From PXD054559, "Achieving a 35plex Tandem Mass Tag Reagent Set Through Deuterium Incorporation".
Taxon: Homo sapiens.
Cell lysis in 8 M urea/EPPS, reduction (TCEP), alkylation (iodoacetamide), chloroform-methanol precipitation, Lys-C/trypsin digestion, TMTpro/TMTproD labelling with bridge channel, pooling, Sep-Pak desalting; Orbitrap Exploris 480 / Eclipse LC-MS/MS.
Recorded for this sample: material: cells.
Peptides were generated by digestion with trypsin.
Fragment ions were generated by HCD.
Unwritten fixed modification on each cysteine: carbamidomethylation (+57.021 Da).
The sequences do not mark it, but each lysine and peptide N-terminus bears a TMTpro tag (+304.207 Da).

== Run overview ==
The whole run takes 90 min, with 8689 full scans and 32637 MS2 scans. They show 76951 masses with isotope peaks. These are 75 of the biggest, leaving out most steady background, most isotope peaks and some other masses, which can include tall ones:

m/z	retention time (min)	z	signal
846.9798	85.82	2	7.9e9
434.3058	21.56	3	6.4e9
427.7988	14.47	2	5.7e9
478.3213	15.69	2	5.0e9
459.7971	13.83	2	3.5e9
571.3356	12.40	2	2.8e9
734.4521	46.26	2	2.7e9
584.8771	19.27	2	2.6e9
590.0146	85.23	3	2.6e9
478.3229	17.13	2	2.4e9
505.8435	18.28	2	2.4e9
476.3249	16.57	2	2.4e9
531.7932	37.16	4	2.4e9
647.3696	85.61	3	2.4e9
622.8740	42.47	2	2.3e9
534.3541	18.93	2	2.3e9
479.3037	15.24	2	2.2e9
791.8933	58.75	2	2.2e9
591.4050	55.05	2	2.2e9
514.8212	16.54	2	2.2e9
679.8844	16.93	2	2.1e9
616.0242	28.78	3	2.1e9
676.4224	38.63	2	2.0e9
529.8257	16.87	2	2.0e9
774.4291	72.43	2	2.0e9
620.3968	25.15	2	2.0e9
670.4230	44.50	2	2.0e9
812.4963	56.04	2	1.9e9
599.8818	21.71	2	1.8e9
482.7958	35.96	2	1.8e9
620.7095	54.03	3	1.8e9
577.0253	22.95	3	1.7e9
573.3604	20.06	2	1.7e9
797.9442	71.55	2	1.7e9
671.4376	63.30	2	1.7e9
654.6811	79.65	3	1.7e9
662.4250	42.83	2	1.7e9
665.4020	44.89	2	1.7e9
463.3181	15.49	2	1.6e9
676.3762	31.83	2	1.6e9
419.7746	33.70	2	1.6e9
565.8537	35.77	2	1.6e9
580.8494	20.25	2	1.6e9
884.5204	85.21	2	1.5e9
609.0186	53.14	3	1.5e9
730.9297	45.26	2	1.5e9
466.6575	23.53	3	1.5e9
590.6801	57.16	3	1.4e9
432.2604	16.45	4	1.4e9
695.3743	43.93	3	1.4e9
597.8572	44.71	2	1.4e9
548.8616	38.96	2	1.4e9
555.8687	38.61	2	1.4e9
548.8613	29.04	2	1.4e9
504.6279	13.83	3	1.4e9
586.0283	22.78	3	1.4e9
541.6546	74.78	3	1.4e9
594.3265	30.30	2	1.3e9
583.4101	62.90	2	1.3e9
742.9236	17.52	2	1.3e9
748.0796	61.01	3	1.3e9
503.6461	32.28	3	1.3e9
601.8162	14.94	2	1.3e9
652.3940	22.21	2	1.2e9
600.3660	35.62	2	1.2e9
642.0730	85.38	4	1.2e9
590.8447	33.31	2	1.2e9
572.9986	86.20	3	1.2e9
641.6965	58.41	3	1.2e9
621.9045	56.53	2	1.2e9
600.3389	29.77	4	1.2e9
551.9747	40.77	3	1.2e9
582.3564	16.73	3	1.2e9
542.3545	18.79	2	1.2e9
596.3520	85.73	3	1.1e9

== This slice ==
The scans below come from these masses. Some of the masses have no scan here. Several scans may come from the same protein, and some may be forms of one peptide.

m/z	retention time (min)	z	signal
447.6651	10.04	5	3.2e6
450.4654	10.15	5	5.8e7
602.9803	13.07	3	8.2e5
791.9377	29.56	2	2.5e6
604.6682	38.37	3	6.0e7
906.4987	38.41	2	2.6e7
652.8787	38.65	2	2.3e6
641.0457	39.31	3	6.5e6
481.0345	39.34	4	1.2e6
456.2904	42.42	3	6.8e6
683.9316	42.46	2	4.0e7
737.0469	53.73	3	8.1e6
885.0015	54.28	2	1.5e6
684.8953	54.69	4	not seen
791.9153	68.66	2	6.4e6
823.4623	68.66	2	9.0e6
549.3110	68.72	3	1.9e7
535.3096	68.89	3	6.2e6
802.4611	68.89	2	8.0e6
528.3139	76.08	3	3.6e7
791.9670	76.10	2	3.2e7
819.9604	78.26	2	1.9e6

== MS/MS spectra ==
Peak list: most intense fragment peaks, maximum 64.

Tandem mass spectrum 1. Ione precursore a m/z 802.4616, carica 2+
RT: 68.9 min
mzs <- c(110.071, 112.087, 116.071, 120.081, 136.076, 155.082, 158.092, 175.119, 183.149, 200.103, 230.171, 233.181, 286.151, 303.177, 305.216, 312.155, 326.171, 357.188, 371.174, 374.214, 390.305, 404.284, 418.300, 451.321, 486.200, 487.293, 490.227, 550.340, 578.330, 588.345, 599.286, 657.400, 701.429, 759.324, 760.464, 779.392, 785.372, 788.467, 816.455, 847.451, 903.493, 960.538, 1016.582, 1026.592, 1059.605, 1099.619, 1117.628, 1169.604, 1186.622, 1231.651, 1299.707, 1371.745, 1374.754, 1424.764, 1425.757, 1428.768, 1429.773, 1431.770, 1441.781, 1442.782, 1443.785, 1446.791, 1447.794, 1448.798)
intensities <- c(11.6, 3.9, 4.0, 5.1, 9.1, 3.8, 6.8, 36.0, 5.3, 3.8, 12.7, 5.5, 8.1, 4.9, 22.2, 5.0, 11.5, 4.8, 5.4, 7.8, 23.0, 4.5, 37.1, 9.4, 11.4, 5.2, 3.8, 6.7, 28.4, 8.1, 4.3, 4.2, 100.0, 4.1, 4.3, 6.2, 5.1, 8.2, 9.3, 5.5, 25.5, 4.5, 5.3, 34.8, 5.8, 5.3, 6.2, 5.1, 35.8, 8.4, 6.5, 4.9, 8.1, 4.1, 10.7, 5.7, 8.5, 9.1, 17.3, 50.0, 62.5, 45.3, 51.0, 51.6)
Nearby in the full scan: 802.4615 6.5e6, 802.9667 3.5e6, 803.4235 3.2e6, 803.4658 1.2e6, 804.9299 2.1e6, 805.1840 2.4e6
Fragment ions: y1 +R (175.12) | y2 +Q (303.18) | y3 +A (374.21) | y4 +L (487.29) | y5 +T (588.35) | y6 +I (701.43) | y7 +D (816.46) | y9 +PI (1026.59) | y10 +C (1186.62) | b1 +I (418.30) | b2 +C (578.33) | b4 +PI (788.47) | b5 +D (903.49) | b6 +I (1016.58) | b7 +T (1117.63) | y1-NH3 (158.09) | y2-NH3 (286.15) | y3-NH3 (357.19) | y10-NH3 (1169.60) | b7-H2O (1099.62) | a1 (390.31) | a2 (550.34) | int AQ (200.10) | int PID (326.17) | int CPI (371.17) | int CPID (486.20) | Imm-R-NH3 (112.09) | intact tag (305.22)
First choice: ICPIDITLAQR
Match confidence: 99%
Protein: Eukaryotic translation initiation factor 2D (EIF2D, P41214)

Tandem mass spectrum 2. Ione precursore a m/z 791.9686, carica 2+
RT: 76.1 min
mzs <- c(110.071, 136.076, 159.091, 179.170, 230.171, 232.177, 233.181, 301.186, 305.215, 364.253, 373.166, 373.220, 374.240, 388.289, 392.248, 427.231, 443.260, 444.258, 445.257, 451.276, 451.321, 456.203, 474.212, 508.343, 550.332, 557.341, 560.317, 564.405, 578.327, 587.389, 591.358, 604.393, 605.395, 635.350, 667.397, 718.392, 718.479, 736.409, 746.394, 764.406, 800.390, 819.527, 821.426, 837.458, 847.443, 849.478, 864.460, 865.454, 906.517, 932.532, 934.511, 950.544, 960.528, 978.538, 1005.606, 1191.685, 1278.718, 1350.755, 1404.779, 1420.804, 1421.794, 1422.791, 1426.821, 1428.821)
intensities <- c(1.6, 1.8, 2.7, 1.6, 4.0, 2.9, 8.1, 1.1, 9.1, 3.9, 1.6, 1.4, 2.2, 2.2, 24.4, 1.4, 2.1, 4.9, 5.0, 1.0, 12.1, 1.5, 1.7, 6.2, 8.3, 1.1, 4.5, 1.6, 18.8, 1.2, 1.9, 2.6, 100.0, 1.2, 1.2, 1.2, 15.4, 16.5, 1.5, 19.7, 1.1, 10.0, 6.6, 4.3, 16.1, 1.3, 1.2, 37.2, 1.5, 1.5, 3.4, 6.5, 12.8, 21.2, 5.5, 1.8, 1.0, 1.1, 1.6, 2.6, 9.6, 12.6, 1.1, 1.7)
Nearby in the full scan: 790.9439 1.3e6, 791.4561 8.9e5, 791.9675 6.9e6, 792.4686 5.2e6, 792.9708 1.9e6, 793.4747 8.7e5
Fragment ions: y1 +K (451.32) | y2 +G (508.34) | y3 +P (605.40) | y4 +L (718.48) | y5 +T (819.53) | y6 +W (1005.61) | y7 +W (1191.69) | b1 +S (392.25) | b2 +W (578.33) | b3 +W (764.41) | b4 +T (865.45) | b5 +L (978.54) | y3-H2O (587.39) | b2-H2O (560.32) | b3-H2O (746.39) | b4-H2O (847.44) | b5-H2O (960.53) | a1 (364.25) | a2 (550.33) | a3 (736.41) | a4 (837.46) | a5 (950.54) | int WW (373.17) | int WWT-H2O (456.20) | int WWT (474.21) | Imm-W (159.09) | intact tag (305.22)
First choice: SWWTLPGK
Match confidence: 99%
Protein: Epithelial membrane protein 3 (EMP3, P54852)

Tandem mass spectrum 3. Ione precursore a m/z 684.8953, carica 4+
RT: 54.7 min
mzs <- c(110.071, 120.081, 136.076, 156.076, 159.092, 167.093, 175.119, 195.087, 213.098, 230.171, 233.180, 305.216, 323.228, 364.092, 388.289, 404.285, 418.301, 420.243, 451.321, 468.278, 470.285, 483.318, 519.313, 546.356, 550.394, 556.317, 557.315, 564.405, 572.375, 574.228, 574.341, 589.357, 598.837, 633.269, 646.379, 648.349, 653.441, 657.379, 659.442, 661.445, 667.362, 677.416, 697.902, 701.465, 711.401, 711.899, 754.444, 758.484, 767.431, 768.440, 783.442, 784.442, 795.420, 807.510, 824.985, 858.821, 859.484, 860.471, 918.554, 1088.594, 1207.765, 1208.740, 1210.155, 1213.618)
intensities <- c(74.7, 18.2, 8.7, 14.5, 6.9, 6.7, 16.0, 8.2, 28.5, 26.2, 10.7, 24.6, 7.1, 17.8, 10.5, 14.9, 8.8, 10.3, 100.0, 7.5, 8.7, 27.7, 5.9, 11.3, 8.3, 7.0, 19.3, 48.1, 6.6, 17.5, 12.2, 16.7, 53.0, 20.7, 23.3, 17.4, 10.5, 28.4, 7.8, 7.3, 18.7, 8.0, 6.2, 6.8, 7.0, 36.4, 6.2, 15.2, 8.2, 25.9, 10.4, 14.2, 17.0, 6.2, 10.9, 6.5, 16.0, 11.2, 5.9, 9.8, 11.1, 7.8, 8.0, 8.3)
Fragment ions: y1 +K (451.32) | y2 +I (564.41) | y3 +H (701.47) | y4 +G (758.48) | y7 +SNE (1088.59) | b1 +D (420.24) | b3++ +LK (483.32) | b5++ +PD (589.36) | b6++ +N (646.38) | b7++ +M (711.90) | b8++ +L (768.44) | b9++ +I (824.99) | Imm-H (110.07) | intact tag (305.22)
First choice: DLKPDNMLISNEGHIK
Match confidence: 99%
Protein: Serine/threonine-protein kinase greatwall (MASTL, Q96GX5)

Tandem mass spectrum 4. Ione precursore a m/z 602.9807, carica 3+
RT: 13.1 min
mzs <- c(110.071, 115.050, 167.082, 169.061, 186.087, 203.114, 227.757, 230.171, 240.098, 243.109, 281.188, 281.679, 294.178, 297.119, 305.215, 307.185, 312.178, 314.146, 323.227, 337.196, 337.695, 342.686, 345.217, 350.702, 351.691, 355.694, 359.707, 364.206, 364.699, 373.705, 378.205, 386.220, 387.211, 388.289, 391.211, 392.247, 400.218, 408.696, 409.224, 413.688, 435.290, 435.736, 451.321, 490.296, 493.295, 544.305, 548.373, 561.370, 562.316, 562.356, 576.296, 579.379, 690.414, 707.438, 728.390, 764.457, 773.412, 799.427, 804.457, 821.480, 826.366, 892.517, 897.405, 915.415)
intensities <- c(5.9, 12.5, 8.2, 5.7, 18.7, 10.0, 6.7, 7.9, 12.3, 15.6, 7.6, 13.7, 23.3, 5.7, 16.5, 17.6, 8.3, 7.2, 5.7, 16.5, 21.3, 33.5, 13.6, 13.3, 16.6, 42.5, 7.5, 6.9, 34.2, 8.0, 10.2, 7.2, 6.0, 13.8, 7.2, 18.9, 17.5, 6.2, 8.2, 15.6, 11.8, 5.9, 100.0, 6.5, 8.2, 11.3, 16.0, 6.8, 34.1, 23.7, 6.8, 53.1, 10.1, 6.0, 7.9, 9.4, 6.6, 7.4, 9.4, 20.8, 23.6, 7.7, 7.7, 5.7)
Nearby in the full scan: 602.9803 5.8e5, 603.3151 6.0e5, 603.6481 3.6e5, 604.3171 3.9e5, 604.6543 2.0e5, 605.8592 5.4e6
Fragment ions: y1 +K (451.32) | y2 +Q (579.38) | y3 +Q (707.44) | y4 +G (764.46) | y5 +G (821.48) | y6 +A (892.52) | b1 +S (392.25) | b2 +T (493.30) | b6 (915.42) | y2-H2O (561.37) | y2-NH3 (562.36) | y2-NH3++ (281.68) | y3-NH3 (690.41) | y5-NH3 (804.46) | b3-H3PO4 (562.32) | b5-H2O (826.37) | b6-H2O (897.41) | int AGG (186.09) | int GGQ (243.11) | int GQQ (314.15) | intact tag (305.22)
First choice: STS[Phospho]PSAAGGQQK
Match confidence: 98%
Protein: Zinc finger protein 800 (ZNF800, Q2TB10)

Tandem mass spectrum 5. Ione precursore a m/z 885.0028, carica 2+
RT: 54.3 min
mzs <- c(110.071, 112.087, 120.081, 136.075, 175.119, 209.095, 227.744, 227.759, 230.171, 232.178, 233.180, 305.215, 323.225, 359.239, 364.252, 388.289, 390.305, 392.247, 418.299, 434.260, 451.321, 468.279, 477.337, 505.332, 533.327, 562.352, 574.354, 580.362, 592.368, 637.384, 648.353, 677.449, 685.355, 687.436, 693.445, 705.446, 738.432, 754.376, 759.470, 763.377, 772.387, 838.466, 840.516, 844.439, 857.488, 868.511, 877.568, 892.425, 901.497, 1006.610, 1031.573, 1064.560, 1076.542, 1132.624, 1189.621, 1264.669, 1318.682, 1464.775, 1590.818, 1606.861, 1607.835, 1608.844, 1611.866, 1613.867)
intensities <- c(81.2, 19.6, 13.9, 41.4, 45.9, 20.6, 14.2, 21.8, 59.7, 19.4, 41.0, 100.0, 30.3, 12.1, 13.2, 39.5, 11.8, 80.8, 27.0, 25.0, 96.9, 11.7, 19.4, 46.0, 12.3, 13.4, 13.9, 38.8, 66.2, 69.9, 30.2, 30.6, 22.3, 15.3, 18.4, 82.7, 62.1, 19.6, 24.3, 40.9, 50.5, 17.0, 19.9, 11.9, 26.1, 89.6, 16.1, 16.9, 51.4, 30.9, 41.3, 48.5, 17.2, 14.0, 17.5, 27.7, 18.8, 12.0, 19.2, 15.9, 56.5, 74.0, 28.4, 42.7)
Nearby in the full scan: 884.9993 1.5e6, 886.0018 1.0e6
Fragment ions: y1 +K (451.32) | y2 +E (580.36) | y3 +G (637.38) | y4 +T (738.43) | y5 +Y (901.50) | y6 +Y (1064.56) | y8 +SL (1264.67) | b1 +S (392.25) | b2 +I (505.33) | b3 +S (592.37) | b4 +L (705.45) | b5 +Y (868.51) | b6 +Y (1031.57) | b7 +T (1132.62) | b9 +GE (1318.68) | y2-H2O (562.35) | b3-H2O (574.35) | b4-H2O (687.44) | a1 (364.25) | a2 (477.34) | a4 (677.45) | a5 (840.52) | Imm-Y (136.08) | intact tag (305.22)
First choice: SISLYYTGEK
Match confidence: 99%
Protein: Nucleolin (NCL, P19338)

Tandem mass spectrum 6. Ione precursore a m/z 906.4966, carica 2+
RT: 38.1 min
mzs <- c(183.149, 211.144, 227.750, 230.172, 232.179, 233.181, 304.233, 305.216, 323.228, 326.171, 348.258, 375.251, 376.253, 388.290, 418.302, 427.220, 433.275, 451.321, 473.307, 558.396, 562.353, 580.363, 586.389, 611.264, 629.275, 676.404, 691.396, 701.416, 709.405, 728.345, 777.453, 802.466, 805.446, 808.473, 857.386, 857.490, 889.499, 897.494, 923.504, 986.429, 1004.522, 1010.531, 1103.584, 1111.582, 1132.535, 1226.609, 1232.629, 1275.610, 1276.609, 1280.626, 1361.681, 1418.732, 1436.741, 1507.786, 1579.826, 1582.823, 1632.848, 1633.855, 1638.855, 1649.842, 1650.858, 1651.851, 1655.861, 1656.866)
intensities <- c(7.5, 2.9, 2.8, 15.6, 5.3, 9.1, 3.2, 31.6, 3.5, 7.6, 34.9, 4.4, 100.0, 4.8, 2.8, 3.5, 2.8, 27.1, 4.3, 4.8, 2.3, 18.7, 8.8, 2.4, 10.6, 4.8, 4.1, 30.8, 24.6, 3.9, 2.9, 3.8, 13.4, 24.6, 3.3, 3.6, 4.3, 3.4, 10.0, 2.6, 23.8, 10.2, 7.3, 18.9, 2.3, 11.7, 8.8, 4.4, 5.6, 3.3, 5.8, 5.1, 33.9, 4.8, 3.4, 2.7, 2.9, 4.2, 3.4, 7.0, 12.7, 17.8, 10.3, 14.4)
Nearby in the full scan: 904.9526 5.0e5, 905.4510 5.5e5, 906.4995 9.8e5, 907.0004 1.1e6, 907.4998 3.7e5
Fragment ions: y1 +K (451.32) | y2 +E (580.36) | y3 +E (709.41) | y4 +V (808.47) | y5 +D (923.50) | y6 +S (1010.53) | y7 +T (1111.58) | y8 +D (1226.61) | y10 +PI (1436.74) | b1 +A (376.25) | b2 +P (473.31) | b3 +I (586.39) | b4 +D (701.42) | b5 +T (802.47) | b6 +S (889.50) | b7 +D (1004.52) | b8 +V (1103.58) | b9 +E (1232.63) | b10 +E (1361.68) | y2-H2O (562.35) | y3-H2O (691.40) | y10-H2O (1418.73) | a1 (348.26) | a3 (558.40) | precursor-H2O++ (897.49) | int PI-CO (183.15) | int PI (211.14) | int PID (326.17) | int PIDT (427.22) | int PIDTSD (629.28) | intact tag (305.22)
First choice: APIDTSDVEEK
Match confidence: 99%
Protein: Exosome complex component RRP45 (EXOSC9, Q06265)

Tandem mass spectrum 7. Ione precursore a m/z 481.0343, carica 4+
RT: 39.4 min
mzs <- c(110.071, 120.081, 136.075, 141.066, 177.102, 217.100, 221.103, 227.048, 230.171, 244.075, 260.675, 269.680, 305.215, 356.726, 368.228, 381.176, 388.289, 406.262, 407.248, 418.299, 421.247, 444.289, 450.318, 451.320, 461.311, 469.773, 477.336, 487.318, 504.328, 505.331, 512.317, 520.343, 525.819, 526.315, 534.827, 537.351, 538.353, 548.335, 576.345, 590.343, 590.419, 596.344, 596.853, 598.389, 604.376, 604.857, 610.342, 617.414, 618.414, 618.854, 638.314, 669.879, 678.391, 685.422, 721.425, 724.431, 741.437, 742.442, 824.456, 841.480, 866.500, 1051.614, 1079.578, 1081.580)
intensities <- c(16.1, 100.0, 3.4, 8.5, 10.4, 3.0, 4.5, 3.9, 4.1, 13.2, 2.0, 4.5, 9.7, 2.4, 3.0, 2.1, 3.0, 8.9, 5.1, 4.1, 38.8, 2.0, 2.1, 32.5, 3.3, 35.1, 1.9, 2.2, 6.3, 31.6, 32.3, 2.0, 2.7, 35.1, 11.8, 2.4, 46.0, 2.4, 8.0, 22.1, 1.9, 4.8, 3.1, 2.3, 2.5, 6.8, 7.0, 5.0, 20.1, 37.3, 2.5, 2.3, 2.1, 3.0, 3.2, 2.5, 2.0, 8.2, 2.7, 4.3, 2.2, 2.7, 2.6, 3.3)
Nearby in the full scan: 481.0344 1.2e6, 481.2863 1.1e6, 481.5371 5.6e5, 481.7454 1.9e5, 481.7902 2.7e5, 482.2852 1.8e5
Fragment ions: y1 +K (451.32) | y2 +S (538.35) | y2++ (269.68) | y3 +F (685.42) | y4 +G (742.44) | b1 +R (461.31) | b4++ +PPG (356.73) | b5 +E (841.48) | b5++ (421.25) | b6++ +P (469.77) | b7 +L (1051.61) | b7++ (526.32) | b8++ +Q (590.34) | b9++ +G (618.85) | y2-H2O (520.34) | y2-H2O++ (260.68) | y4-H2O (724.43) | y8-H2O++ (596.34) | b5-NH3 (824.46) | b9-NH3++ (610.34) | int PPGE (381.18) | Imm-F (120.08) | intact tag (305.22)
First choice: RPPGEPLQGFSK
Match confidence: 99%
Protein: RNA-binding protein MEX3A (MEX3A, A1L020)

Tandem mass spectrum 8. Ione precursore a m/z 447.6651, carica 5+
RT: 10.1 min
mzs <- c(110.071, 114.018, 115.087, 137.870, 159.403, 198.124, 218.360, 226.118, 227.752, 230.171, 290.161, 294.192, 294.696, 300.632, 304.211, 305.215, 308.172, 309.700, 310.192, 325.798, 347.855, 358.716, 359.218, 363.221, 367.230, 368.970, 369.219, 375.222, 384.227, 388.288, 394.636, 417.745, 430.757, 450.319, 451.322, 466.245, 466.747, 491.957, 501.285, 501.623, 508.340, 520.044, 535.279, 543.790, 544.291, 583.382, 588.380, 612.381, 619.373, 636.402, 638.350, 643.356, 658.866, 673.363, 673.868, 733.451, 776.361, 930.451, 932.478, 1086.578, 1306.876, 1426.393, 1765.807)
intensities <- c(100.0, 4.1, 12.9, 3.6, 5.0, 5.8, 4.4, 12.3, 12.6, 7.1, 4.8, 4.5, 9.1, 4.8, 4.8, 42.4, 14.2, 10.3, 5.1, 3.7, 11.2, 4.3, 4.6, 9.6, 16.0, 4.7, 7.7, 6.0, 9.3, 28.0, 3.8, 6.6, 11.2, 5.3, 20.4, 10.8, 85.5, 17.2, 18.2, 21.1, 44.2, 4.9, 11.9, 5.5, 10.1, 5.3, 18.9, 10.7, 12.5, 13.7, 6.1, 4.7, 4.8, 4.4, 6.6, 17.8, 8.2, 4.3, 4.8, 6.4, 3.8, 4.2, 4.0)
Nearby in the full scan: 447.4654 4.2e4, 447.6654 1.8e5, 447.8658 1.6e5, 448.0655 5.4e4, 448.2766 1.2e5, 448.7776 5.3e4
Fragment ions: y1 +K (451.32) | y2 +G (508.34) | y3 +Q (636.40) | y4 +P (733.45) | y4++ (367.23) | y5++ +K (583.38) | b8 (932.48) | b8++ (466.75) | b9++ +H (535.28) | b10+++ +K (501.29) | y3-NH3 (619.37) | y3-NH3++ (310.19) | y4-NH3++ (358.72) | int PQ-CO (198.12) | int PQ (226.12) | Imm-H (110.07) | intact tag (305.22) | b10+++ isotope (501.62)
First choice: GGR[Methyl]GGGGDHKPQGK
Match confidence: 35%
Protein: Nucleolin (NCL, P19338), if the peptide is right

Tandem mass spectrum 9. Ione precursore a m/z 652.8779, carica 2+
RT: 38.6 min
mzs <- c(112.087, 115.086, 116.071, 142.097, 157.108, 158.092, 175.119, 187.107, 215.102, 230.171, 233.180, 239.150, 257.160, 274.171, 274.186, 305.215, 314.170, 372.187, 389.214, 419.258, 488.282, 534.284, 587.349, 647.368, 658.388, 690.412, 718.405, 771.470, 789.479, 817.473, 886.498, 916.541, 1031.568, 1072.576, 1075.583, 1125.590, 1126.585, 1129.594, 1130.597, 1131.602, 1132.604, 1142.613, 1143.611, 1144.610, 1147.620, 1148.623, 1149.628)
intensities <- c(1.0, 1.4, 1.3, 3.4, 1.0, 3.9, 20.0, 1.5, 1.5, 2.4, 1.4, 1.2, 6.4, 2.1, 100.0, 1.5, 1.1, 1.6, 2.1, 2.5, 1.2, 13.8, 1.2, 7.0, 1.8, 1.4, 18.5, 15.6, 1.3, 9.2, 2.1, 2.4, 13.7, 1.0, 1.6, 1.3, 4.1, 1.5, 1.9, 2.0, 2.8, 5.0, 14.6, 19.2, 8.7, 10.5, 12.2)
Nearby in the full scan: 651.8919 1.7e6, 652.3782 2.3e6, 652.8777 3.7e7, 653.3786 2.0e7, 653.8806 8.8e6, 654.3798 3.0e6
Fragment ions: y1 +R (175.12) | y2 +V (274.19) | y3 +D (389.21) | y4 +V (488.28) | y5 +V (587.35) | y6 +A (658.39) | y7 +L (771.47) | y8 +D (886.50) | b1 +N (419.26) | b2 +D (534.28) | b3 +L (647.37) | b4 +A (718.41) | b5 +V (817.47) | b6 +V (916.54) | b7 +D (1031.57) | y1-H2O (157.11) | y1-NH3 (158.09) | y2-NH3 (257.16) | y3-NH3 (372.19) | a4 (690.41) | a5 (789.48) | int VD-CO (187.11) | int VD (215.10) | int VVD (314.17) | Imm-R-NH3 (112.09) | intact tag (305.22)
First choice: NDLAVVDVR
Match confidence: 99%
Protein: Nucleolin (NCL, P19338)

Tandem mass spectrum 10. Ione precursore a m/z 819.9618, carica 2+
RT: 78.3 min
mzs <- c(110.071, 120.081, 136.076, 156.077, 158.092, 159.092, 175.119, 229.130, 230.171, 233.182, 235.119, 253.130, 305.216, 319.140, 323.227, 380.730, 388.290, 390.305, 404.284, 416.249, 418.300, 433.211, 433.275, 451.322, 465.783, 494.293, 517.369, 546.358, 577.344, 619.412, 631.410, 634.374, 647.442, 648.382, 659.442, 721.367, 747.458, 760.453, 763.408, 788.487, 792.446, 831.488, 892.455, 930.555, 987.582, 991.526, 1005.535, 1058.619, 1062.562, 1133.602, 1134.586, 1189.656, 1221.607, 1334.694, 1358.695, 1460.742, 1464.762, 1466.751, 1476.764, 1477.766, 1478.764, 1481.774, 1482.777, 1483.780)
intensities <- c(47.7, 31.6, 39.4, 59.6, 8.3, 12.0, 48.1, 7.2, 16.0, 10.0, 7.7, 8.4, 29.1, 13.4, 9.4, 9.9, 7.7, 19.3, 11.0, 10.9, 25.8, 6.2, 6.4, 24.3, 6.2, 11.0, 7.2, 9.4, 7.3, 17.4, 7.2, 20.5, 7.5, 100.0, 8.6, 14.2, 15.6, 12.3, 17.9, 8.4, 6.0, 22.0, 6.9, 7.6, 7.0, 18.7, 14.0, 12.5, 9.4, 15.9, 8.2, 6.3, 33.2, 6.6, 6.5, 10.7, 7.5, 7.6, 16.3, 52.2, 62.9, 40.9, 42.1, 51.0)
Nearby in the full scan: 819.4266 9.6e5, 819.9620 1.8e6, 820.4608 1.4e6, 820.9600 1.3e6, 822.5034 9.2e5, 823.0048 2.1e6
Fragment ions: y1 +R (175.12) | y5 (577.34) | y6 +A (648.38) | y7 +D (763.41) | y8 +E (892.46) | y9 +I (1005.54) | y10 +E (1134.59) | y11 +S (1221.61) | b1 +I (418.30) | b3 +SE (634.37) | b4 +I (747.46) | b6 +ED (991.53) | b7 +A (1062.56) | b8 +A (1133.60) | y1-NH3 (158.09) | y2-NH3 (229.13) | a1 (390.31) | Imm-F (120.08) | intact tag (305.22)
First choice: ISEIEDAAFLAR
Match confidence: 90%
Protein: Erlin-2 (ERLIN2, O94905) (or a close relative)

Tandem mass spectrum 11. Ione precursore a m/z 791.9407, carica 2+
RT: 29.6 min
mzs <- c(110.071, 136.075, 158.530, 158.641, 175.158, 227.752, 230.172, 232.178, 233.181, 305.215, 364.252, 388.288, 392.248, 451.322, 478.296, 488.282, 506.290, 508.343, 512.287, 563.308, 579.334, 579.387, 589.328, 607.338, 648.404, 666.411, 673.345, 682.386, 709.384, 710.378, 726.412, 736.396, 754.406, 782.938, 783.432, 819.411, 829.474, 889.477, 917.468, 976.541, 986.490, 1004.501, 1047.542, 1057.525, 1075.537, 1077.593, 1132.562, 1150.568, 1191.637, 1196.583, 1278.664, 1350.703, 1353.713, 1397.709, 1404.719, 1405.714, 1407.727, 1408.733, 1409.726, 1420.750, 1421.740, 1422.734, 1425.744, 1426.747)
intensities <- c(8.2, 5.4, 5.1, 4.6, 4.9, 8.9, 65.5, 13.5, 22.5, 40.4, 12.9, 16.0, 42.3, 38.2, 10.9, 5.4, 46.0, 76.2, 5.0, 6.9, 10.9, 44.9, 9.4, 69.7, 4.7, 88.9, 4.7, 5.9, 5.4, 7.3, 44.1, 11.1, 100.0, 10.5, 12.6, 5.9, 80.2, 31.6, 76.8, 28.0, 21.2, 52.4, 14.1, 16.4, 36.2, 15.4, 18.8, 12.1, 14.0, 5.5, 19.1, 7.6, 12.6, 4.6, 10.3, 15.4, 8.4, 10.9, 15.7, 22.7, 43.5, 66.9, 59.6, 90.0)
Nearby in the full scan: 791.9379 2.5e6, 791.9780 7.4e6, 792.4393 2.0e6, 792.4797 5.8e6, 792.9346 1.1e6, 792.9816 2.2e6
Fragment ions: y1 +K (451.32) | y2 +G (508.34) | y4 +SA (666.41) | y5 +Y (829.47) | y6 +F (976.54) | y7 +T (1077.59) | y8 +N (1191.64) | b1 +S (392.25) | b2 +N (506.29) | b3 +T (607.34) | b4 +F (754.41) | b5 +Y (917.47) | b6 +S (1004.50) | b7 +A (1075.54) | b8 +G (1132.56) | y4-H2O (648.40) | b2-H2O (488.28) | b3-H2O (589.33) | b4-H2O (736.40) | b6-H2O (986.49) | b7-H2O (1057.53) | a1 (364.25) | a2 (478.30) | a4 (726.41) | a5 (889.48) | a7 (1047.54) | precursor-H2O++ (782.94) | precursor-NH3++ (783.43) | Imm-Y (136.08) | intact tag (305.22)
First choice: SNTFYSAGK
Match confidence: 99%
Protein: THO complex subunit 1 (THOC1, Q96FV9)

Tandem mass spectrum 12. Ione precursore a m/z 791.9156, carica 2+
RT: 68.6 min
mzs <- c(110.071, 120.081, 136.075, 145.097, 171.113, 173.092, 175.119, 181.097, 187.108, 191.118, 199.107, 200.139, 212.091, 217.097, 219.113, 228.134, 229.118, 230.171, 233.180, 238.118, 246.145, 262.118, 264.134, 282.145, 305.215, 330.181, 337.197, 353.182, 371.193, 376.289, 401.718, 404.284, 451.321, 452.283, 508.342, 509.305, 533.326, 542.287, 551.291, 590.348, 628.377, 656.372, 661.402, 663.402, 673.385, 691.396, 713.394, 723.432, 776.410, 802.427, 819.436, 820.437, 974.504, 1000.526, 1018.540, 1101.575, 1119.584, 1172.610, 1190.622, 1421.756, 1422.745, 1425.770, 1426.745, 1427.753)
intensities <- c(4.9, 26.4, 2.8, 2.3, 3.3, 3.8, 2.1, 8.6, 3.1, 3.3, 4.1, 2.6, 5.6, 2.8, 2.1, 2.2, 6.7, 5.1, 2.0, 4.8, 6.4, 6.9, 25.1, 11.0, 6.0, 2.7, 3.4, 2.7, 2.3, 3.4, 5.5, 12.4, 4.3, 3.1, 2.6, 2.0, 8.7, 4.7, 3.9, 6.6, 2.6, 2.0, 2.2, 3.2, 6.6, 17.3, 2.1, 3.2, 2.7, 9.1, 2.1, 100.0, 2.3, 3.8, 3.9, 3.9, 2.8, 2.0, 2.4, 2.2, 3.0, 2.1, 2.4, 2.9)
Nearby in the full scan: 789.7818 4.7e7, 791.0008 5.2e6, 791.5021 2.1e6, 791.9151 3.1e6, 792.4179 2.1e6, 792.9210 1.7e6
Fragment ions: y2 +NL (246.15) | b1 +V (404.28) | b2 +E (533.33) | b3 +G (590.35) | b4 +T (691.40) | b5 +E (820.44) | b7 +PT (1018.54) | b8 +T (1119.58) | b9 +A (1190.62) | y2-H2O (228.13) | y2-NH3 (229.12) | b4-H2O (673.39) | b5-H2O (802.43) | b7-H2O (1000.53) | b8-H2O (1101.58) | b9-H2O (1172.61) | a1 (376.29) | a4 (663.40) | int TA-CO (145.10) | int PT-CO (171.11) | int TA (173.09) | int PT-H2O (181.10) | int AF-CO (191.12) | int PT (199.11) | int AF (219.11) | int FN (262.12) | int PTTA (371.19) | Imm-F (120.08) | intact tag (305.22)
First choice: VEGTEPTTAFNL
Match confidence: 99%
Protein: Nucleolin (NCL, P19338)

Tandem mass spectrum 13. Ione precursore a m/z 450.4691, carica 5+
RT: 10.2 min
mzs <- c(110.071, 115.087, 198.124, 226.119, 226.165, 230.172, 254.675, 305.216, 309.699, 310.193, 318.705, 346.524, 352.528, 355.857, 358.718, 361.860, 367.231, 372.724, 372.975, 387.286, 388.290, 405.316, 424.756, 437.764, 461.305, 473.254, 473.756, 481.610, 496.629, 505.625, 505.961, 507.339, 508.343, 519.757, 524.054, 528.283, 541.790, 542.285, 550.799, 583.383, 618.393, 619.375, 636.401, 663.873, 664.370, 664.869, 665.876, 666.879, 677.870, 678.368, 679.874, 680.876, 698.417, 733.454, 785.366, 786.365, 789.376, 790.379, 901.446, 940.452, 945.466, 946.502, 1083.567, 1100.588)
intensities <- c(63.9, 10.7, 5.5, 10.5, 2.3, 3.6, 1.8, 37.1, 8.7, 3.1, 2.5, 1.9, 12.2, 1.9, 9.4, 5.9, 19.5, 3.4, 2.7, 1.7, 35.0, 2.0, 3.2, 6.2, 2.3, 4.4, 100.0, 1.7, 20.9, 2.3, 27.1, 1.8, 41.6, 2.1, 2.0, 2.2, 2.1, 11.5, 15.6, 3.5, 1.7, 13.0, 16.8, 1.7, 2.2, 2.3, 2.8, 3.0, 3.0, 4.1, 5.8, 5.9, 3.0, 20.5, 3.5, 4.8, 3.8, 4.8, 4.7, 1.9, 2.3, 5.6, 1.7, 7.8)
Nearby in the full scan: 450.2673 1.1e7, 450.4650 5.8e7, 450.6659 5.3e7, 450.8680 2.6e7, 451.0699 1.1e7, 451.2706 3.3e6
Fragment ions: y1++ +K (226.17) | y2 +G (508.34) | y2++ (254.68) | y3 +Q (636.40) | y3++ (318.71) | y4 +P (733.45) | y4++ (367.23) | y5++ +K (583.38) | b8 (946.50) | b8++ (473.76) | b9 +H (1083.57) | b9++ (542.29) | b9+++ (361.86) | b10+++ +K (505.96) | y3-H2O (618.39) | y3-NH3 (619.38) | y3-NH3++ (310.19) | y4-NH3++ (358.72) | int PQ-CO (198.12) | int PQ (226.12) | Imm-H (110.07) | intact tag (305.22)
First choice: GGR[Dimethyl]GGGGDHKPQGK
Match confidence: 35%
Protein: Nucleolin (NCL, P19338), if the peptide is right

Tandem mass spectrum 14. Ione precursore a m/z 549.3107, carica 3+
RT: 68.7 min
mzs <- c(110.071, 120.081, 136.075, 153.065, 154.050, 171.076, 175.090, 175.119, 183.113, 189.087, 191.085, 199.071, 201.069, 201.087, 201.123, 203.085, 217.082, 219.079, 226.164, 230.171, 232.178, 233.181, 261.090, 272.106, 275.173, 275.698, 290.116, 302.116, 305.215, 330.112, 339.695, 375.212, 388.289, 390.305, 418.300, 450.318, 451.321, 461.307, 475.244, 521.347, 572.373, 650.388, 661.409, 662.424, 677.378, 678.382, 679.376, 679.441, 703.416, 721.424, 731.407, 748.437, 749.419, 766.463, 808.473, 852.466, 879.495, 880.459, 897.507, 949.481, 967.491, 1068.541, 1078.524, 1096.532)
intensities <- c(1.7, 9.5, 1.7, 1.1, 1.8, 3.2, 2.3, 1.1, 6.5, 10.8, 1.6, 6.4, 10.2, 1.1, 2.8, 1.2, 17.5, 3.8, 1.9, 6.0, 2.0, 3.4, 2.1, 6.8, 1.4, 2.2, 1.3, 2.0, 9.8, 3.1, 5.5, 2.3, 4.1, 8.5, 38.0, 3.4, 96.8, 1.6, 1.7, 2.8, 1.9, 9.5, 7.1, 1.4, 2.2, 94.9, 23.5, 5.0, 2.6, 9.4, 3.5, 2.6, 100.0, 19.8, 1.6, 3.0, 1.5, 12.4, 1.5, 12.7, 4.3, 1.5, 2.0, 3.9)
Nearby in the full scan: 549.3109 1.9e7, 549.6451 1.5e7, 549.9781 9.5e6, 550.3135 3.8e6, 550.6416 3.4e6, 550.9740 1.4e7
Fragment ions: y1 +K (451.32) | y1++ (226.16) | y2++ +V (275.70) | y4 +SE (766.46) | y5 +M (897.51) | b1 +L (418.30) | b3 +ME (678.38) | b4 +A (749.42) | b5 +M (880.46) | b6 +S (967.49) | b7 +E (1096.53) | y5-H2O (879.50) | b4-H2O (731.41) | b6-H2O (949.48) | b7-H2O (1078.52) | a1 (390.31) | a2 (521.35) | a3 (650.39) | a4 (721.42) | a5 (852.47) | a7 (1068.54) | int AM-CO (175.09) | int SE-CO (189.09) | int MS-CO (191.09) | int SE-H2O (199.07) | int MS-H2O (201.07) | int EA (201.09) | int AM (203.09) | int SE (217.08) | int MS (219.08) | int ME (261.09) | int AMS-H2O (272.11) | int AMS (290.12) | intact tag (305.22)
First choice: LMEAMSEVK
Match confidence: 99%
Protein: Vacuolar protein sorting-associated protein 33B (VPS33B, Q9H267)

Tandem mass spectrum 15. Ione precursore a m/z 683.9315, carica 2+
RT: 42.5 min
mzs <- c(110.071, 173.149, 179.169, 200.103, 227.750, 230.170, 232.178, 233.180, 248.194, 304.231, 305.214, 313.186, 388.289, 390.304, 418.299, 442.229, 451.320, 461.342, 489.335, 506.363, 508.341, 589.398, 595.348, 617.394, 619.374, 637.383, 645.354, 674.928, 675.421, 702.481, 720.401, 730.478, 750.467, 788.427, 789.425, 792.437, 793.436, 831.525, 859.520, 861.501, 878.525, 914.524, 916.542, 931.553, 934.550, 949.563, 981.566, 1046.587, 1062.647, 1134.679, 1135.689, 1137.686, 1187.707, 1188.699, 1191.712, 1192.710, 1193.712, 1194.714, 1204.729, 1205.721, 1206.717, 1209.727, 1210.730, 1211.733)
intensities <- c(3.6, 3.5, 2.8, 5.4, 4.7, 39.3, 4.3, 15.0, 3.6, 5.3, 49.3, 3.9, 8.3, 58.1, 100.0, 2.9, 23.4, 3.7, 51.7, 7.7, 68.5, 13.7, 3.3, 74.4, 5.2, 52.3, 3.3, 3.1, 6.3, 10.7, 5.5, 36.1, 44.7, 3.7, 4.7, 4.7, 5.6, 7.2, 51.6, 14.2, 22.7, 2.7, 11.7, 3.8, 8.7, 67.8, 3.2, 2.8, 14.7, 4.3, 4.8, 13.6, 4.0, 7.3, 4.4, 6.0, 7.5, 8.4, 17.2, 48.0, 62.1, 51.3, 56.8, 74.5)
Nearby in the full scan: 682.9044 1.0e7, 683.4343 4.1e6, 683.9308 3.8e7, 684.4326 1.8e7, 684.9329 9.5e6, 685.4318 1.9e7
Fragment ions: y1 +K (451.32) | y2 +G (508.34) | y3 +E (637.38) | y4 +L (750.47) | y5 +Q (878.53) | y6 +A (949.56) | b1 +I (418.30) | b2 +A (489.34) | b3 +Q (617.39) | b4 +L (730.48) | b5 +E (859.52) | b6 +G (916.54) | y3-H2O (619.37) | y5-NH3 (861.50) | y6-H2O (931.55) | a1 (390.30) | a2 (461.34) | a3 (589.40) | a4 (702.48) | a5 (831.53) | precursor-H2O++ (674.93) | precursor-NH3++ (675.42) | int AQ (200.10) | int AQL (313.19) | int AQLE (442.23) | intact tag (305.21)
First choice: IAQLEGK
Match confidence: 99%
Protein: Hyaluronan mediated motility receptor (HMMR, O75330)

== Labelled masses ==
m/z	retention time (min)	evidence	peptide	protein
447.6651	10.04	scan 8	GGR[Methyl]GGGGDHKPQGK (only a guess)	NCL, if the peptide is right
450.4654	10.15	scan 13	GGR[Dimethyl]GGGGDHKPQGK (only a guess)	NCL, if the peptide is right
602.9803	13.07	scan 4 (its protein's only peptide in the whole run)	STS[Phospho]PSAAGGQQK	ZNF800 (rests on one peptide)
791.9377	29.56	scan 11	SNTFYSAGK	THOC1
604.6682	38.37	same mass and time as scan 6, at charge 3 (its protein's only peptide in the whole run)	APIDTSDVEEK	EXOSC9 (rests on one peptide)
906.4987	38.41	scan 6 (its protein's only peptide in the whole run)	APIDTSDVEEK	EXOSC9 (rests on one peptide)
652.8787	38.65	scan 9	NDLAVVDVR	NCL
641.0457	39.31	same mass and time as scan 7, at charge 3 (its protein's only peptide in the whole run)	RPPGEPLQGFSK	MEX3A (rests on one peptide)
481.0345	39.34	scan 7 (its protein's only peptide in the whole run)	RPPGEPLQGFSK	MEX3A (rests on one peptide)
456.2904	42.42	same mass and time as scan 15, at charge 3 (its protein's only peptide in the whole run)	IAQLEGK	HMMR (rests on one peptide)
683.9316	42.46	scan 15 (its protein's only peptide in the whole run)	IAQLEGK	HMMR (rests on one peptide)
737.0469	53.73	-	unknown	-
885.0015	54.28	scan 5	SISLYYTGEK	NCL
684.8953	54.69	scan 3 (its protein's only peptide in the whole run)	DLKPDNMLISNEGHIK	MASTL (rests on one peptide)
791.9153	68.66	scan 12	VEGTEPTTAFNL	NCL
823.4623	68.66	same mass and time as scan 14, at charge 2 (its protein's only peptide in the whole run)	LMEAMSEVK	VPS33B (rests on one peptide)
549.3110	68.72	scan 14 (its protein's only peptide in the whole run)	LMEAMSEVK	VPS33B (rests on one peptide)
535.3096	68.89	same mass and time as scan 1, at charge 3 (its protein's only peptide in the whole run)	ICPIDITLAQR	EIF2D (rests on one peptide)
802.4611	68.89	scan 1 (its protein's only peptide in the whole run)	ICPIDITLAQR	EIF2D (rests on one peptide)
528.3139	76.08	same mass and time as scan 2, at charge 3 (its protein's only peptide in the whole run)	SWWTLPGK	EMP3 (rests on one peptide)
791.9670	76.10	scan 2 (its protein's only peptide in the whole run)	SWWTLPGK	EMP3 (rests on one peptide)
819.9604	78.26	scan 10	ISEIEDAAFLAR	ERLIN2 (or a close relative)

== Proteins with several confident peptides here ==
- Scans 5, 9 and 12: 3 peptides of Nucleolin (NCL, P19338). These scans cover residues 298-309, 334-342 and 458-467 of its 710 residues. Scans 8 and 13 may belong here too.